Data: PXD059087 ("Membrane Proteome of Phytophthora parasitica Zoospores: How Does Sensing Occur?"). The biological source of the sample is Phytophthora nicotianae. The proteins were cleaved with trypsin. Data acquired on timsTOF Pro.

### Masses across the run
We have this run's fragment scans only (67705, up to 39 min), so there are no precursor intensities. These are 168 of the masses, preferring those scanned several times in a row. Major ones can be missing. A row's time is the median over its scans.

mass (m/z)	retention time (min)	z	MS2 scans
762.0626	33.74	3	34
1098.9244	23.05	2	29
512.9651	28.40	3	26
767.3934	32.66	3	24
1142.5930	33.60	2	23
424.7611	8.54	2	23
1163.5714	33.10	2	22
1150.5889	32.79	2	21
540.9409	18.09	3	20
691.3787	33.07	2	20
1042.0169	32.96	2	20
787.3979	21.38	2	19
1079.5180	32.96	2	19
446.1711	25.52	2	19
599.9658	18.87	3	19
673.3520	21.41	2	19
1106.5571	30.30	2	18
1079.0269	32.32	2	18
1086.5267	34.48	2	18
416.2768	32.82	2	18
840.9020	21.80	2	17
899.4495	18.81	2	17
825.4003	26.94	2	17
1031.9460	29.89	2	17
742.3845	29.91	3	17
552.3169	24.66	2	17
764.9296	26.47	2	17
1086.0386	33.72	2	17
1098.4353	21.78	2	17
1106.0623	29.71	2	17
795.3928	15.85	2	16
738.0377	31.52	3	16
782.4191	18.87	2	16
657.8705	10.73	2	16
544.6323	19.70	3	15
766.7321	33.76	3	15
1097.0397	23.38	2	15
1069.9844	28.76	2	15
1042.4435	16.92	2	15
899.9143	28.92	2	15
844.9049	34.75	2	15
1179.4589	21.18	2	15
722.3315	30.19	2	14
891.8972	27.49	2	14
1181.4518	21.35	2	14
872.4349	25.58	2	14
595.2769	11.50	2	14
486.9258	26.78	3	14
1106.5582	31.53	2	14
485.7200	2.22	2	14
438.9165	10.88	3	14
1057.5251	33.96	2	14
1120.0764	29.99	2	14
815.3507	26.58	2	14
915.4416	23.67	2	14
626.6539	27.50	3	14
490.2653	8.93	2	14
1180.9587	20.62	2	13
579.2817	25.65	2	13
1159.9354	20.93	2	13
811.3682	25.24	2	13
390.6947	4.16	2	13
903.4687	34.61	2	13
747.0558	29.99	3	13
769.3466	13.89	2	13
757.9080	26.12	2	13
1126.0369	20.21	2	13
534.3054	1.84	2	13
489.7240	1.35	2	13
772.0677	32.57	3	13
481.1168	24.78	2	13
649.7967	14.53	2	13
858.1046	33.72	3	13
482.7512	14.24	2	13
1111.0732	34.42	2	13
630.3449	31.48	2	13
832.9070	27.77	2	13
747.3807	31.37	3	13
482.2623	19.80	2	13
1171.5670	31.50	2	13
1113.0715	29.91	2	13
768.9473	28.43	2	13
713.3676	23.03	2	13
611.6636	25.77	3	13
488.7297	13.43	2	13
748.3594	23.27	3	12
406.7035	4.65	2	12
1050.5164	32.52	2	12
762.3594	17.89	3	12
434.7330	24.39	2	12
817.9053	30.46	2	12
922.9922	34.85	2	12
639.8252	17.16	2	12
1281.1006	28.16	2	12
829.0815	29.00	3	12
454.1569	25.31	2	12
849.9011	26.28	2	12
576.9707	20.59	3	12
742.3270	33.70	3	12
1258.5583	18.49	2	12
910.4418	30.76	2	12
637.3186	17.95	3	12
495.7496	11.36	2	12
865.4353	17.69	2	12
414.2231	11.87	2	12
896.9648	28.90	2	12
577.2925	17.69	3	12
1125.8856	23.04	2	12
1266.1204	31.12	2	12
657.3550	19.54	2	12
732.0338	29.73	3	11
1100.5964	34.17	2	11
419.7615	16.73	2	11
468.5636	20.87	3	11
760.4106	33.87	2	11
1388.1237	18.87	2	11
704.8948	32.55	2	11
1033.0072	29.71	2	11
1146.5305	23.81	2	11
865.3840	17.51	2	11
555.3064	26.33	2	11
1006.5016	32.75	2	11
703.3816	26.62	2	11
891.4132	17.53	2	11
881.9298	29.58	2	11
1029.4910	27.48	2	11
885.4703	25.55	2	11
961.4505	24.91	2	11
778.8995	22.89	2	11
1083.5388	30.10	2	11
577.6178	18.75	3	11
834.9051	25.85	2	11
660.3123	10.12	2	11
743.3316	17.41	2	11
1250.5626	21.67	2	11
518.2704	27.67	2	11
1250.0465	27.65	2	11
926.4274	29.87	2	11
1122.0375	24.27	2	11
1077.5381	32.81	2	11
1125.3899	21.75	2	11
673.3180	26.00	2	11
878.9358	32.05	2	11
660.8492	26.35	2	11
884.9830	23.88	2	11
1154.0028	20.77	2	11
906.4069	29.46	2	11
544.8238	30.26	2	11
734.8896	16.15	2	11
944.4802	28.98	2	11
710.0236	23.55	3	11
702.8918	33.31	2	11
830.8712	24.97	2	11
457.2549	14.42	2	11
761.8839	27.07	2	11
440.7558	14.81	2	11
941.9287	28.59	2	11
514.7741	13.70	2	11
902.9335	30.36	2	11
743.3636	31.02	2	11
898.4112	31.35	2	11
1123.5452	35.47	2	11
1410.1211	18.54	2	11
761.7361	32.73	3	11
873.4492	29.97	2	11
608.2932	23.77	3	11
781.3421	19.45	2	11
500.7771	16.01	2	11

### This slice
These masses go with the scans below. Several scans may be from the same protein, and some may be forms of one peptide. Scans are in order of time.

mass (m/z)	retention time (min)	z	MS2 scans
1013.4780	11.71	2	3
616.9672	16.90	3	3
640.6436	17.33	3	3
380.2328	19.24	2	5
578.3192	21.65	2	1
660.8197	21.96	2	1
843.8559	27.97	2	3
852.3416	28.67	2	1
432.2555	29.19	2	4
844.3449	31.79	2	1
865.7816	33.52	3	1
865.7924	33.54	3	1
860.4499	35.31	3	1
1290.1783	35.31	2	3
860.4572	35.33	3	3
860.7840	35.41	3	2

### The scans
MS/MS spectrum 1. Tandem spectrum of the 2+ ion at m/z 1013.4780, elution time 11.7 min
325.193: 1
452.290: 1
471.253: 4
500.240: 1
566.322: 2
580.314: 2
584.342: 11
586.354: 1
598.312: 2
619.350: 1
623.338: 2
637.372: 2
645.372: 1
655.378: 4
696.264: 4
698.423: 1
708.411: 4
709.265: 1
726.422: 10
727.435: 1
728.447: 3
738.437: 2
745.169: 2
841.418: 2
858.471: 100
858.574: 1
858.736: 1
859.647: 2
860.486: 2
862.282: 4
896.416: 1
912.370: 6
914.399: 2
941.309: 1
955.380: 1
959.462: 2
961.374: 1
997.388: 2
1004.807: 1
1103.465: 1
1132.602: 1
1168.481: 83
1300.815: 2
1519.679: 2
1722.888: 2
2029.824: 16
Marked peaks: nothing assigned
Best candidate: no peptide assigned

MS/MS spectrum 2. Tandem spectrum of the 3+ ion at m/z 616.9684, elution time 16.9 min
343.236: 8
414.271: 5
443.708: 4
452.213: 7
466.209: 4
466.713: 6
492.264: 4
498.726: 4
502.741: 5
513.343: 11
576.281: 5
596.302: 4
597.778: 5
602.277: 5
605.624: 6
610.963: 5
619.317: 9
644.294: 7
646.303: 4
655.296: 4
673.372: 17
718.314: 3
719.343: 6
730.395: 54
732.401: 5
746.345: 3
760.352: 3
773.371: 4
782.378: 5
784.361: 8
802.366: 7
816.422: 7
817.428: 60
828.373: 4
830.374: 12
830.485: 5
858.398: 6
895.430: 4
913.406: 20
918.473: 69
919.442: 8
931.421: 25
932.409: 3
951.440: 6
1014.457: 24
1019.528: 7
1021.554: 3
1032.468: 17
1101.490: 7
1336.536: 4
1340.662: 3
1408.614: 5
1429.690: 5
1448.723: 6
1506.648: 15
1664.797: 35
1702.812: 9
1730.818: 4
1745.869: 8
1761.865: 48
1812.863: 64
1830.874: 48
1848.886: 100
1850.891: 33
Marked peaks: 343.236 is y3, 414.271 is y4, 513.343 is y5, 673.372 is y6, 730.395 is y7, 817.428 is y8, 918.473 is y9, 1019.528 is y10, 1448.723 is y13, 782.378 is y14^2, 1664.797 is y15, 1761.865 is y16, 644.294 is b6, 830.374 is b7, 931.421 is b8, 466.209 is b8^2, 1032.468 is b9, 1336.536 is b12, 718.314 is b13^2, 1506.648 is b14, 802.366 is b15^2, 773.371 is y14-H2O^2, 913.406 is b8-H2O, 1014.457 is b9-H2O, 1101.490 is b10-H2O, 610.963 is precursor-H2O^3, 1848.886 is precursor
Best candidate: SPTDKDWTTSGC[Carbamidomethyl]VAPVK, probability 0.99

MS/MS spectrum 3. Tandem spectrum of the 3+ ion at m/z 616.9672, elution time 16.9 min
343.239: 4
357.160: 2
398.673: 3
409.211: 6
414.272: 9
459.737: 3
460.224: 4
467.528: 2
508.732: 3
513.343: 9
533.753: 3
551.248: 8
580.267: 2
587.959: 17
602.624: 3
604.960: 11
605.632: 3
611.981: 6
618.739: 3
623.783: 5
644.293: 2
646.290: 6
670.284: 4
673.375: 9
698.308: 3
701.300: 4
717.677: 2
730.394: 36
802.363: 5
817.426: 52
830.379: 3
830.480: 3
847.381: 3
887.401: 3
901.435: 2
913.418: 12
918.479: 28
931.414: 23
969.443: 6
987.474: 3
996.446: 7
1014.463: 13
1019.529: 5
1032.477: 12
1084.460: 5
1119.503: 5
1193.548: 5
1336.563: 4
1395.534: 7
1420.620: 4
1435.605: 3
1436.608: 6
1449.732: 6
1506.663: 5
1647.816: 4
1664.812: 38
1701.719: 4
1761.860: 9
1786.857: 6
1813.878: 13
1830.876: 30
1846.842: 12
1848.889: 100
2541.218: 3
The same precursor as scan 2 and at about the same time. Shared peaks include that scan's y5, y6, y7, y8, y9, y10, y15 and y16.
Marked peaks: 343.239 is y3, 414.272 is y4, 513.343 is y5, 673.375 is y6, 730.394 is y7, 817.426 is y8, 409.211 is y8^2, 918.479 is y9, 459.737 is y9^2, 1019.529 is y10, 1664.812 is y15, 1761.860 is y16, 587.959 is y16^3, 644.293 is b6, 830.379 is b7, 931.414 is b8, 1032.477 is b9, 1119.503 is b10, 1336.563 is b12, 1435.605 is b13, 1506.663 is b14, 802.363 is b15^2, 901.435 is y9-NH3, 913.418 is b8-H2O, 1014.463 is b9-H2O, 551.248 is b10-H2O^2, 1848.889 is precursor
Best candidate: SPTDKDWTTSGC[Carbamidomethyl]VAPVK, probability 0.99

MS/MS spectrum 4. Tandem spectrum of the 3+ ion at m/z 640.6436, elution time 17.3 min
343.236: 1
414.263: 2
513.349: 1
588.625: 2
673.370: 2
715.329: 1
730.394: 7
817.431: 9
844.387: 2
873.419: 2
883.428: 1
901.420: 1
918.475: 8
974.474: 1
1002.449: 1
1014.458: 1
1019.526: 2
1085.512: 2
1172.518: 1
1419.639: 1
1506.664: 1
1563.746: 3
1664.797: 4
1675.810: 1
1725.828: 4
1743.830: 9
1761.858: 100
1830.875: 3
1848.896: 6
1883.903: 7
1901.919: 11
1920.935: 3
Compared with scan 2, this peptide measures about 71.03 Da heavier. Shared peaks include scan 2's y5, y6, y7, y8, y9, y10, y15 and y16. Shifted by that mass: that scan's b6 to 715.329 (b7 here), b7 to 901.420 (b8 here), b8 to 1002.449 (b9 here).
Marked peaks: 343.236 is y3, 414.263 is y4, 513.349 is y5, 673.370 is y6, 730.394 is y7, 817.431 is y8, 918.475 is y9, 1019.526 is y10, 1563.746 is y14, 1664.797 is y15, 1761.858 is y16, 1848.896 is y17, 715.329 is b7, 901.420 is b8, 1002.449 is b9, 1506.664 is b14, 1743.830 is y16-H2O, 1830.875 is y17-H2O, 1085.512 is b10-H2O, 1172.518 is b11-H2O, 873.419 is a8
Best candidate: ASPTDKDWTTSGC[Carbamidomethyl]VAPVK, probability 0.99

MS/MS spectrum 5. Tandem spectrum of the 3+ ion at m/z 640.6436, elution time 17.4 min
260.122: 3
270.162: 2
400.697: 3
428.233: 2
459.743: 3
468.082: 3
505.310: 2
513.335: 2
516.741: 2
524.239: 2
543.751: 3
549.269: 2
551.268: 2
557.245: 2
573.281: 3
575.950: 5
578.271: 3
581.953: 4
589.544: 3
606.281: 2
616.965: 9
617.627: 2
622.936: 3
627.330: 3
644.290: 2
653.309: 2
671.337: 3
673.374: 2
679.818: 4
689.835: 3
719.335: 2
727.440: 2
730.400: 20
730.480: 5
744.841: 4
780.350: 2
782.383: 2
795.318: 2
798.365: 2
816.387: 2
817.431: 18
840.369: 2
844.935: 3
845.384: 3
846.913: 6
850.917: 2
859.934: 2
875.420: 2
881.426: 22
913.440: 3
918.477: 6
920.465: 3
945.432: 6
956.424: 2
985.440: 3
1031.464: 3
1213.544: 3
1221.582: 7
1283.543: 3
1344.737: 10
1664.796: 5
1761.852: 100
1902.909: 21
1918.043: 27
The same precursor as scan 4 and at about the same time. Recurring here: scan 4's y6, y7, y8, y9, y15 and y16.
Marked peaks: 513.335 is y5, 673.374 is y6, 730.400 is y7, 817.431 is y8, 918.477 is y9, 459.743 is y9^2, 782.383 is y14^2, 1664.796 is y15, 1761.852 is y16, 881.426 is y16^2, 616.965 is y17^3, 400.697 is y8-NH3^2, 985.440 is b9-NH3, 543.751 is b10-NH3^2, 744.841 is b14-H2O^2, 780.350 is b15-H2O^2
Best candidate: ASPTDKDWTTSGC[Carbamidomethyl]VAPVK, probability 0.85

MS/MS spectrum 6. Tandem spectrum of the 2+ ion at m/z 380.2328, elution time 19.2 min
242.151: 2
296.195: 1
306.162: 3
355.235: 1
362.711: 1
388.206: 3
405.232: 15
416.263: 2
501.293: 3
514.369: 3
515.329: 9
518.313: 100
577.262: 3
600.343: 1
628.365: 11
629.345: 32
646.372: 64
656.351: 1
Marked peaks: 306.162 is y2, 405.232 is y3, 518.313 is y4, 242.151 is b3, 355.235 is b4, 388.206 is y3-NH3, 501.293 is y4-NH3
Best candidate: VAAIVMR, probability 0.30

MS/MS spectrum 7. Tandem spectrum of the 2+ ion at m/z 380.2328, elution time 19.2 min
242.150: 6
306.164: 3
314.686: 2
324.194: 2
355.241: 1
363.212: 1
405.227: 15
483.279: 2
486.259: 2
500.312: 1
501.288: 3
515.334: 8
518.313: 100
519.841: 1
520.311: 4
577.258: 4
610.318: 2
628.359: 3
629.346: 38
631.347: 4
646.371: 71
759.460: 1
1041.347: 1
Marked peaks: nothing assigned
Best candidate: unassigned

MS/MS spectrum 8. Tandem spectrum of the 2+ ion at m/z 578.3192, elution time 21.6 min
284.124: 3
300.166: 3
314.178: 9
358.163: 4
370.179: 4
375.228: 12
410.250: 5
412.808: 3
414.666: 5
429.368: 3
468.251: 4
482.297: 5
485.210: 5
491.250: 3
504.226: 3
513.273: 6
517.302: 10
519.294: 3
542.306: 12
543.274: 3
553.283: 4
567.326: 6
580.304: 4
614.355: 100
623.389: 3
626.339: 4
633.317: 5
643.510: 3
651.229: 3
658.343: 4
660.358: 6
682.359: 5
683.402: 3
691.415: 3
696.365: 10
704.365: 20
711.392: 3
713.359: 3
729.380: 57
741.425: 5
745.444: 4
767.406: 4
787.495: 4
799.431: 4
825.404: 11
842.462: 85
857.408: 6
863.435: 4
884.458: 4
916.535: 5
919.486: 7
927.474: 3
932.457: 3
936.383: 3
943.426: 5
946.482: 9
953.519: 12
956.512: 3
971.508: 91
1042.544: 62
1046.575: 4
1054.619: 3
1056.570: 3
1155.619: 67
Marked peaks: 375.228 is y3, 517.302 is y5, 614.355 is y6, 729.380 is y7, 842.462 is y8, 971.508 is y9, 1042.544 is y10, 284.124 is int(DPA), 358.163 is int(ELD)
Best candidate: IAELDPAAVEK, probability 0.98

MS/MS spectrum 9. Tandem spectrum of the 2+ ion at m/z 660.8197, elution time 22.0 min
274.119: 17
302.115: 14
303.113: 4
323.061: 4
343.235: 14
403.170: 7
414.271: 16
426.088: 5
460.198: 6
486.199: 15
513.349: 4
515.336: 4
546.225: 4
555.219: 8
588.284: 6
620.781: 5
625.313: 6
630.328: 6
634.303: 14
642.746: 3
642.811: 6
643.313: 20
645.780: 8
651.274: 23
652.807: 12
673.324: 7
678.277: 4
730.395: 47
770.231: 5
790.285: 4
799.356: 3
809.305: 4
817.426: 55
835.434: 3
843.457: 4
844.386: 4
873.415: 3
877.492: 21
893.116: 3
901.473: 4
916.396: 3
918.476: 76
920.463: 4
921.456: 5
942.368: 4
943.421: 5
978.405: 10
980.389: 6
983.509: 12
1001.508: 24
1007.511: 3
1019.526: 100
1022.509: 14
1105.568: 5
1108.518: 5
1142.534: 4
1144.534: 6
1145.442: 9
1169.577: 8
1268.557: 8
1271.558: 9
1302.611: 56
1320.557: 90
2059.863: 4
Relative to scan 3, this peptide measures about 528.25 Da lighter. Shared peaks include that scan's y3, y4, y5, y7, y8, y9 and y10. Moved by the same mass: scan 3's b14 to 978.405 (b9 here).
Marked peaks: 343.235 is y3, 414.271 is y4, 513.349 is y5, 730.395 is y7, 817.426 is y8, 918.476 is y9, 1019.526 is y10, 302.115 is b2, 978.405 is b9, 1001.508 is y10-H2O, 486.199 is b4-H2O, 790.285 is b7-H2O, 274.119 is a2
Best candidate: DWTTSGC[Carbamidomethyl]VAPVK, probability 0.99

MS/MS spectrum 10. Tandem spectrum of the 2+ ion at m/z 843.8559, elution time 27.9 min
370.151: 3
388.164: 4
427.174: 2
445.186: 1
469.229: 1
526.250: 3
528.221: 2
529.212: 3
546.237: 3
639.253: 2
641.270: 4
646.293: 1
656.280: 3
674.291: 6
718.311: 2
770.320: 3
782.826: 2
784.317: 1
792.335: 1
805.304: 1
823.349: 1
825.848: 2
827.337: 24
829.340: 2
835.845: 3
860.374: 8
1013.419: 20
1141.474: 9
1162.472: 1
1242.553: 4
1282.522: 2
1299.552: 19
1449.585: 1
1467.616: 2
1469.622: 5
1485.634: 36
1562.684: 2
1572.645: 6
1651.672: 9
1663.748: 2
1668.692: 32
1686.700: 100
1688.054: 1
Marked peaks: 469.229 is y3, 526.250 is y4, 641.270 is y5, 770.320 is y6, 827.337 is y7, 1013.419 is y8, 1141.474 is y9, 1242.553 is y10, 1299.552 is y11, 1485.634 is y12, 1572.645 is y13, 388.164 is b3, 445.186 is b4, 546.237 is b5, 674.291 is b6, 860.374 is b7, 1282.522 is y11-NH3, 1467.616 is y12-H2O, 370.151 is b3-H2O, 427.174 is b4-H2O, 528.221 is b5-H2O, 529.212 is b5-NH3, 656.280 is b6-H2O, 1686.700 is precursor
Best candidate: NSWGTQWGEDGYMR, probability 0.99

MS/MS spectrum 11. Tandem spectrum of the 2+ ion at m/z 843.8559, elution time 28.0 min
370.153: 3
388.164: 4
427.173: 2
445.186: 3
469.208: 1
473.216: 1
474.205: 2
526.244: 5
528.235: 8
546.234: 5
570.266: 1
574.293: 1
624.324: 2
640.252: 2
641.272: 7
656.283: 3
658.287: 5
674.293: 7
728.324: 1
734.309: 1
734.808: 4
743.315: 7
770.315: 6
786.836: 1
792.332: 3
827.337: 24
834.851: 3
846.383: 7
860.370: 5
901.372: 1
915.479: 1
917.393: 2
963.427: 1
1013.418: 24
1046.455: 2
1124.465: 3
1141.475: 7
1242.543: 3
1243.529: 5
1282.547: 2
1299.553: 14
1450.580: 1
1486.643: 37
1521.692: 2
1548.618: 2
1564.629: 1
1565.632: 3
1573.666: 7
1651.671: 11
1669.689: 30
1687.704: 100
Same precursor as scan 10 and at about the same time. The peaks in common include scan 10's y4, y5, y6, y7, y8, y9, y10 and y11.
Marked peaks: 526.244 is y4, 641.272 is y5, 770.315 is y6, 827.337 is y7, 1013.418 is y8, 1141.475 is y9, 1242.543 is y10, 1299.553 is y11, 743.315 is y12^2, 786.836 is y13^2, 388.164 is b3, 445.186 is b4, 546.234 is b5, 674.293 is b6, 860.370 is b7, 917.393 is b8, 1124.465 is y9-NH3, 734.309 is y12-H2O^2, 734.808 is y12-NH3^2, 370.153 is b3-H2O, 427.173 is b4-H2O, 656.283 is b6-H2O, 834.851 is precursor-H2O^2, 473.216 is int(WGTQ)
Best candidate: NSWGTQWGEDGYMR, probability 0.99

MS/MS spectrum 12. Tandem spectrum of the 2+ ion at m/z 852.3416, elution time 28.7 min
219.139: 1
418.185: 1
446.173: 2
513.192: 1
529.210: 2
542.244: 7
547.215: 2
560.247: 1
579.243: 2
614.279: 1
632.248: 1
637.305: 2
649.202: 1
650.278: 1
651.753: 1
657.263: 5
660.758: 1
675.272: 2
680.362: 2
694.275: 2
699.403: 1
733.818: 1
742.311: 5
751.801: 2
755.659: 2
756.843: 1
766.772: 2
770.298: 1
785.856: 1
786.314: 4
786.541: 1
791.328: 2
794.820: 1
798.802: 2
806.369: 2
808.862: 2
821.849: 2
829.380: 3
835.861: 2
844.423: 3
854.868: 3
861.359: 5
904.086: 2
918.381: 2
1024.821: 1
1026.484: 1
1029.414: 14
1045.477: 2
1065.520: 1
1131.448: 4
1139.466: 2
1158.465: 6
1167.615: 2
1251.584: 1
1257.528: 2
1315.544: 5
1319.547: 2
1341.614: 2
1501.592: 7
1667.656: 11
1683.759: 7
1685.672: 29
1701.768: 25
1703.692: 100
Marked peaks: 542.244 is y4, 657.263 is y5, 786.314 is y6, 1029.414 is y8, 579.243 is y9^2, 1315.544 is y11, 1501.592 is y12, 794.820 is y13^2, 446.173 is b4, 547.215 is b5, 675.272 is b6, 861.359 is b7, 918.381 is b8, 1139.466 is y9-H2O, 742.311 is y12-H2O^2, 529.210 is b5-H2O, 1703.692 is precursor
Best candidate: N[Deamidated]SWGTQWGEDGYM[Oxidation]R, probability 0.95

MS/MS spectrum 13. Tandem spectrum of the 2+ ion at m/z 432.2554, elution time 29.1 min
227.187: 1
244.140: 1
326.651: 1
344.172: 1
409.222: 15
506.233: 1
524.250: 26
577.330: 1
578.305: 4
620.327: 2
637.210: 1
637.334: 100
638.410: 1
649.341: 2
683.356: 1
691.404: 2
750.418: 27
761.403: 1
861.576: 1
Marked peaks: 409.222 is y3, 524.250 is y4, 637.334 is y5, 750.418 is y6, 244.140 is y2-H2O, 506.233 is y4-H2O
Best candidate: LIIDFSR, probability 0.90

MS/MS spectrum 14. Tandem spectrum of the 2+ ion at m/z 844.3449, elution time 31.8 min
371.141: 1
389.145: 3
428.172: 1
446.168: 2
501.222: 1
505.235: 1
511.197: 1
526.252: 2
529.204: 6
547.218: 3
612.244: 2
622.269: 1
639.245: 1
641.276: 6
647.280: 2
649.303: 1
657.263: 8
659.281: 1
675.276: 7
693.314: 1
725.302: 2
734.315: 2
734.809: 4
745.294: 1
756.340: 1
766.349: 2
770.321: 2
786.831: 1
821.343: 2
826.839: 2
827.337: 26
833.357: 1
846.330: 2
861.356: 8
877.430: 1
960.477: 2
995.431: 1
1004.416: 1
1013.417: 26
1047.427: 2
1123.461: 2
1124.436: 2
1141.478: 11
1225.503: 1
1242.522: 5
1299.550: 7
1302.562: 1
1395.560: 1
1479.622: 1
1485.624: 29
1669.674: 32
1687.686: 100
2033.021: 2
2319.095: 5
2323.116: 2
Relative to scan 10, the neutral mass is about 0.98 Da heavier. Recurring here: scan 10's y4, y5, y6, y7, y8, y9, y11 and y12. Shifted by that mass: that scan's b3 to 389.145, b4 to 446.168, b5 to 547.218, b6 to 675.276, b7 to 861.356.
Marked peaks: 526.252 is y4, 641.276 is y5, 770.321 is y6, 827.337 is y7, 1013.417 is y8, 1141.478 is y9, 1242.522 is y10, 1299.550 is y11, 1485.624 is y12, 786.831 is y13^2, 389.145 is b3, 446.168 is b4, 547.218 is b5, 675.276 is b6, 861.356 is b7, 1047.427 is b9, 1123.461 is y9-H2O, 1124.436 is y9-NH3, 1225.503 is y10-NH3, 734.315 is y12-H2O^2, 734.809 is y12-NH3^2, 371.141 is b3-H2O, 529.204 is b5-H2O, 657.263 is b6-H2O, 647.280 is a6, 833.357 is a7, 1687.686 is precursor
Best candidate: N[Deamidated]SWGTQWGEDGYMR, probability 0.99

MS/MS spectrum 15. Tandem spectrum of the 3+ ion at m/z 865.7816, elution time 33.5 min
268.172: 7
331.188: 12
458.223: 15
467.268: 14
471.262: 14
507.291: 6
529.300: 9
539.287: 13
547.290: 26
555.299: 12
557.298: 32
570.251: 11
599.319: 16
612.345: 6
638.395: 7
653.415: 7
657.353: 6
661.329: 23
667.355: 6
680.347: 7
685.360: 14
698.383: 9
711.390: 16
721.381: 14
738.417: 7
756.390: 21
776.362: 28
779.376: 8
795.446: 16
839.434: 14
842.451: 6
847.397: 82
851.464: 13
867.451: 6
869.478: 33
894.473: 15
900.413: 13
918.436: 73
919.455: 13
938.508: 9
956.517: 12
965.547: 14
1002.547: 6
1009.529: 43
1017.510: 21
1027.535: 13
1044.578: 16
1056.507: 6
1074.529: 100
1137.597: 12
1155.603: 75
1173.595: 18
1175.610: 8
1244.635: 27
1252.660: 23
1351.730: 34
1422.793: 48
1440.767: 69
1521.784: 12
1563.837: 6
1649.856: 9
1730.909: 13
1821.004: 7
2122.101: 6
Marked peaks: 547.290 is y4, 661.329 is y5, 776.362 is y6, 847.397 is y7, 918.436 is y8, 1017.510 is y9, 1074.529 is y10, 1173.595 is y11, 1244.635 is y12, 1440.767 is y14, 458.223 is b5, 557.298 is b6, 685.360 is b7, 756.390 is b8, 869.478 is b9, 956.517 is b10, 1027.535 is b11, 1155.603 is b12, 1252.660 is b13, 1351.730 is b14, 1422.793 is b15, 900.413 is y8-H2O, 1056.507 is y10-H2O, 539.287 is b6-H2O, 667.355 is b7-H2O, 851.464 is b9-H2O, 938.508 is b10-H2O, 1009.529 is b11-H2O, 1137.597 is b12-H2O, 529.300 is a6
Best candidate: TDAGLVQAISAQPVAVGVAADNPTW[Oxidation]K, probability 0.65; alternatively TDAGLVQAISAQPVAVGVAADNP[Oxidation]TWK, probability 0.10

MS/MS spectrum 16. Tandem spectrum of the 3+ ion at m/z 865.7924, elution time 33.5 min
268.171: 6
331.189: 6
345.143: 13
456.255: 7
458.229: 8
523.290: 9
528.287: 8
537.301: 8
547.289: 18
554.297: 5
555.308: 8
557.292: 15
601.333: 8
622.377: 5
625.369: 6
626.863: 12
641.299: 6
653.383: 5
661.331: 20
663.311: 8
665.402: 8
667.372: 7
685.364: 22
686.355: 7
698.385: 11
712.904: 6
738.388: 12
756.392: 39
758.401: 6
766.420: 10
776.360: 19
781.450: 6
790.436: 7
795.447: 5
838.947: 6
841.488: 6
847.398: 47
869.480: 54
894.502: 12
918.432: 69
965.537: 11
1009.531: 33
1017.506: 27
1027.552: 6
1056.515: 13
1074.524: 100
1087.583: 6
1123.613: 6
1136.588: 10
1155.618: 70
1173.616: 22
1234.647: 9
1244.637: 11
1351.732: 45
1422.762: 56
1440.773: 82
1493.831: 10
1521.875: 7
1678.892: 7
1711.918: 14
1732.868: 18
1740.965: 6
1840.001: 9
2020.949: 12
Marked peaks: 547.289 is y4, 661.331 is y5, 776.360 is y6, 847.398 is y7, 918.432 is y8, 1017.506 is y9, 1074.524 is y10, 1173.616 is y11, 1244.637 is y12, 1440.773 is y14, 1840.001 is y18, 345.143 is b4, 458.229 is b5, 557.292 is b6, 685.364 is b7, 756.392 is b8, 869.480 is b9, 1027.552 is b11, 1155.618 is b12, 1351.732 is b14, 1422.762 is b15, 1056.515 is y10-H2O, 738.388 is b8-H2O, 1009.531 is b11-H2O, 1234.647 is b13-H2O, 841.488 is a9
Best candidate: TDAGLVQAISAQPVAVGVAADNPTW[Oxidation]K, probability 0.65; alternatively TDAGLVQAISAQPVAVGVAADNP[Oxidation]TWK, probability 0.10

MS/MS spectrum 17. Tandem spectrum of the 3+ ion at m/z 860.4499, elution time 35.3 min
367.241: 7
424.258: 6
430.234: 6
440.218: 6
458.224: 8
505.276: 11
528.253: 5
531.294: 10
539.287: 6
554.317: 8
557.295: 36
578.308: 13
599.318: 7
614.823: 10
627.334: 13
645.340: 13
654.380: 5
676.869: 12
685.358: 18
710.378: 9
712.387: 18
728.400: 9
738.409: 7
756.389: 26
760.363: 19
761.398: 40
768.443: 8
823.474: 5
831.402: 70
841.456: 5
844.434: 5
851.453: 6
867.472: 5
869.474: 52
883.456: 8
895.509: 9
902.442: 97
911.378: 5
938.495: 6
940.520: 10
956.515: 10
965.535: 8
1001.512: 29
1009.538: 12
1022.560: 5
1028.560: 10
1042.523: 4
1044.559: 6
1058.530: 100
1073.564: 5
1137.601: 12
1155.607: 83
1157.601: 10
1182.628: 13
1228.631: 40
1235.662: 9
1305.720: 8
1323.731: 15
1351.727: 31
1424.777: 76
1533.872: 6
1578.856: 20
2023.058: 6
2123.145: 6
Marked peaks: 531.294 is y4, 645.340 is y5, 760.363 is y6, 831.402 is y7, 902.442 is y8, 1001.512 is y9, 1058.530 is y10, 1157.601 is y11, 1228.631 is y12, 614.823 is y12^2, 1424.777 is y14, 2023.058 is y20, 458.224 is b5, 557.295 is b6, 685.358 is b7, 756.389 is b8, 869.474 is b9, 956.515 is b10, 1155.607 is b12, 1351.727 is b14, 1578.856 is b17, 627.334 is y5-H2O, 440.218 is b5-H2O, 539.287 is b6-H2O, 851.453 is b9-H2O, 938.495 is b10-H2O, 1009.538 is b11-H2O, 1137.601 is b12-H2O, 430.234 is a5, 728.400 is a8, 1323.731 is a14, 424.258 is int(PVAVG)
Best candidate: TDAGLVQAISAQPVAVGVAADNPTWK, probability 0.90

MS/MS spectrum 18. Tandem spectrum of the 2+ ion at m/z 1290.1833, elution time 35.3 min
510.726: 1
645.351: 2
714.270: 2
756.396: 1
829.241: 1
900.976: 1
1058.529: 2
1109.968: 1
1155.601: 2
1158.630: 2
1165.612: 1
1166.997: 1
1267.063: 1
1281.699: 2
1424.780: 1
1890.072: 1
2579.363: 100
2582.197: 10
Same neutral mass as scan 17, at another charge and at about the same time. Shared peaks include scan 17's b8, b12, y10 and y14.
Marked peaks: 1058.529 is y10, 1424.780 is y14, 756.396 is b8, 1155.601 is b12
Best candidate: TDAGLVQAISAQPVAVGVAADNPTWK, probability 0.60

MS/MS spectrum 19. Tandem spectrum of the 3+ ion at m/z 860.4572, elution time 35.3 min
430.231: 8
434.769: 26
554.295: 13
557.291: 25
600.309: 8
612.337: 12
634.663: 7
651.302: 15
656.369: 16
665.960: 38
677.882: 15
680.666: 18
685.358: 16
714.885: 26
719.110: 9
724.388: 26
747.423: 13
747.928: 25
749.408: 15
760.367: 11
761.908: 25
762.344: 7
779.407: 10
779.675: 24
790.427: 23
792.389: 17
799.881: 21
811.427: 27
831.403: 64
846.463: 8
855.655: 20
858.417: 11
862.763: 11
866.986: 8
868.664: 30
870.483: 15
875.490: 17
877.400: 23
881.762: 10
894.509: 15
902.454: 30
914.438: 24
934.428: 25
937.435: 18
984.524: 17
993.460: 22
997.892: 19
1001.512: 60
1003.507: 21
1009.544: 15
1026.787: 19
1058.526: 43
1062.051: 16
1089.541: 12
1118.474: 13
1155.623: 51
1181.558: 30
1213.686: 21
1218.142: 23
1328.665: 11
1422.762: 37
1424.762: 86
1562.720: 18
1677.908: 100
The same precursor as scan 17 and at about the same time. Recurring here: that scan's b7, b12, y6, y7, y8, y9, y10 and y14.
Marked peaks: 760.367 is y6, 831.403 is y7, 902.454 is y8, 1001.512 is y9, 1058.526 is y10, 1424.762 is y14, 557.291 is b6, 685.358 is b7, 1155.623 is b12, 1422.762 is b15, 1677.908 is b18, 1003.507 is y20-NH3^2, 1009.544 is b11-H2O
Best candidate: TDAGLVQAISAQPVAVGVAADNPTWK, probability 0.90

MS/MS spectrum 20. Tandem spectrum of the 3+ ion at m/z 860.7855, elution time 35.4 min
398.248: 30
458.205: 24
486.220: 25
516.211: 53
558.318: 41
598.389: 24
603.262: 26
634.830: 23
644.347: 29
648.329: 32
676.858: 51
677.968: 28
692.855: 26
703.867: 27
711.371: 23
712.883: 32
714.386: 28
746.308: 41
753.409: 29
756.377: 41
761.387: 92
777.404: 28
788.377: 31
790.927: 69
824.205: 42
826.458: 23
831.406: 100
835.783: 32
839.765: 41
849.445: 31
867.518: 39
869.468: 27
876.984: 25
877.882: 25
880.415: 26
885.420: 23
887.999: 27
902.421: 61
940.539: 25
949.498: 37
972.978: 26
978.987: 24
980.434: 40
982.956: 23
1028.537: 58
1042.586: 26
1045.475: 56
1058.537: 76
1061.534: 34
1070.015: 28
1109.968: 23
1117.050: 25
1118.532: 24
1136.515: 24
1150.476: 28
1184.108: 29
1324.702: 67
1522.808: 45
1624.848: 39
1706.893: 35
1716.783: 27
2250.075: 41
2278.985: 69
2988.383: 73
Against scan 17, the neutral mass is about 1.01 Da heavier. The peaks in common include that scan's b8, b9, y7, y8 and y10.
Marked peaks: 831.406 is y7, 902.421 is y8, 1058.537 is y10, 712.883 is y14^2, 777.404 is y15^2, 1624.848 is y16, 756.377 is b8, 869.468 is b9, 1522.808 is b16, 885.420 is y8-NH3, 703.867 is y14-H2O^2
Best candidate: TDAGLVQAISAQ[Deamidated]PVAVGVAADNPTWK, probability 0.60

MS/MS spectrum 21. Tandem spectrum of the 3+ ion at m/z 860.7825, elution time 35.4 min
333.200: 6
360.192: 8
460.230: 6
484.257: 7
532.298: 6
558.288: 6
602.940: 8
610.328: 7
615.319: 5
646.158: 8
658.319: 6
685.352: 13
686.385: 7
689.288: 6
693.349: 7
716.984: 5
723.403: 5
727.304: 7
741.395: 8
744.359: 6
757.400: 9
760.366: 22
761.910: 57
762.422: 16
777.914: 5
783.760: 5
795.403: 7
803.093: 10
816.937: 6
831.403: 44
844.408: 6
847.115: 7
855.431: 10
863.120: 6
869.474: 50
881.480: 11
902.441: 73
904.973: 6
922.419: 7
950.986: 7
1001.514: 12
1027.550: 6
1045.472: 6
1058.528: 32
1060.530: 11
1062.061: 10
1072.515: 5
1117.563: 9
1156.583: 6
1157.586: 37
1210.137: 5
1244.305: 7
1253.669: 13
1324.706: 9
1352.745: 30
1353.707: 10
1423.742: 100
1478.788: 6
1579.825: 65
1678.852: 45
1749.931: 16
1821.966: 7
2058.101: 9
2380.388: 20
Against scan 19, this peptide measures about 0.98 Da heavier. Shared peaks include scan 19's b7, y6, y7, y8, y9 and y10. Shifted by that mass: scan 19's b12 to 1156.583, b15 to 1423.742.
Marked peaks: 760.366 is y6, 831.403 is y7, 902.441 is y8, 1001.514 is y9, 1058.528 is y10, 1157.586 is y11, 1062.061 is y21^2, 685.352 is b7, 869.474 is b9, 1027.550 is b11, 1156.583 is b12, 1423.742 is b15, 1579.825 is b17, 1749.931 is b19
Best candidate: TDAGLVQAISAQ[Deamidated]PVAVGVAADNPTWK, probability 0.90

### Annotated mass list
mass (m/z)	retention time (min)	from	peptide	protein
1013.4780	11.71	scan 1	unlabelled	-
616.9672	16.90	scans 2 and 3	SPTDKDWTTSGC[Carbamidomethyl]VAPVK	Cruzipain (A0A0W8CS43)
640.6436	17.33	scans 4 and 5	ASPTDKDWTTSGC[Carbamidomethyl]VAPVK	Cruzipain (A0A0W8CS43)
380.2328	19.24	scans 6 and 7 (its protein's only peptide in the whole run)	VAAIVMR (only a guess)	WD repeat-containing protein 64 (A0A0W8DVS9), if the peptide is right (rests on one peptide)
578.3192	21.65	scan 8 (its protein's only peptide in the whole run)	IAELDPAAVEK	Thioredoxin domain-containing protein (W2HPP1) (rests on one peptide)
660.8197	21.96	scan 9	DWTTSGC[Carbamidomethyl]VAPVK	Cruzipain (A0A0W8CS43)
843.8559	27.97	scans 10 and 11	NSWGTQWGEDGYMR	Cruzipain (A0A0W8CS43)
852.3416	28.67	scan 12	N[Deamidated]SWGTQWGEDGYM[Oxidation]R	Cruzipain (A0A0W8CS43)
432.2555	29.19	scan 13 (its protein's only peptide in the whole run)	LIIDFSR	Amino acid transporter (W2MXC1) (rests on one peptide)
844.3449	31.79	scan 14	N[Deamidated]SWGTQWGEDGYMR	Cruzipain (A0A0W8CS43)
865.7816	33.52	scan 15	TDAGLVQAISAQPVAVGVAADNPTW[Oxidation]K (uncertain)	Cruzipain (A0A0W8CS43), if the peptide is right
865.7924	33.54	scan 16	TDAGLVQAISAQPVAVGVAADNPTW[Oxidation]K (uncertain)	Cruzipain (A0A0W8CS43), if the peptide is right
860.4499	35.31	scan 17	TDAGLVQAISAQPVAVGVAADNPTWK	Cruzipain (A0A0W8CS43)
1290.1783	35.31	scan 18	TDAGLVQAISAQPVAVGVAADNPTWK (uncertain)	Cruzipain (A0A0W8CS43), if the peptide is right
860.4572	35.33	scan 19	TDAGLVQAISAQPVAVGVAADNPTWK	Cruzipain (A0A0W8CS43)
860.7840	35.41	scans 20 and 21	TDAGLVQAISAQ[Deamidated]PVAVGVAADNPTWK	Cruzipain (A0A0W8CS43)

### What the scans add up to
- Scans 2, 3, 4, 5, 9, 10, 11, 12, 14, 17, 19 and 21: 5 peptides of Cruzipain (AM587_10007846, A0A0W8CS43). These scans cover residues 139-156, 259-284 and 317-330 of its 355 residues. Scans 15, 16, 18 and 20 may belong here too.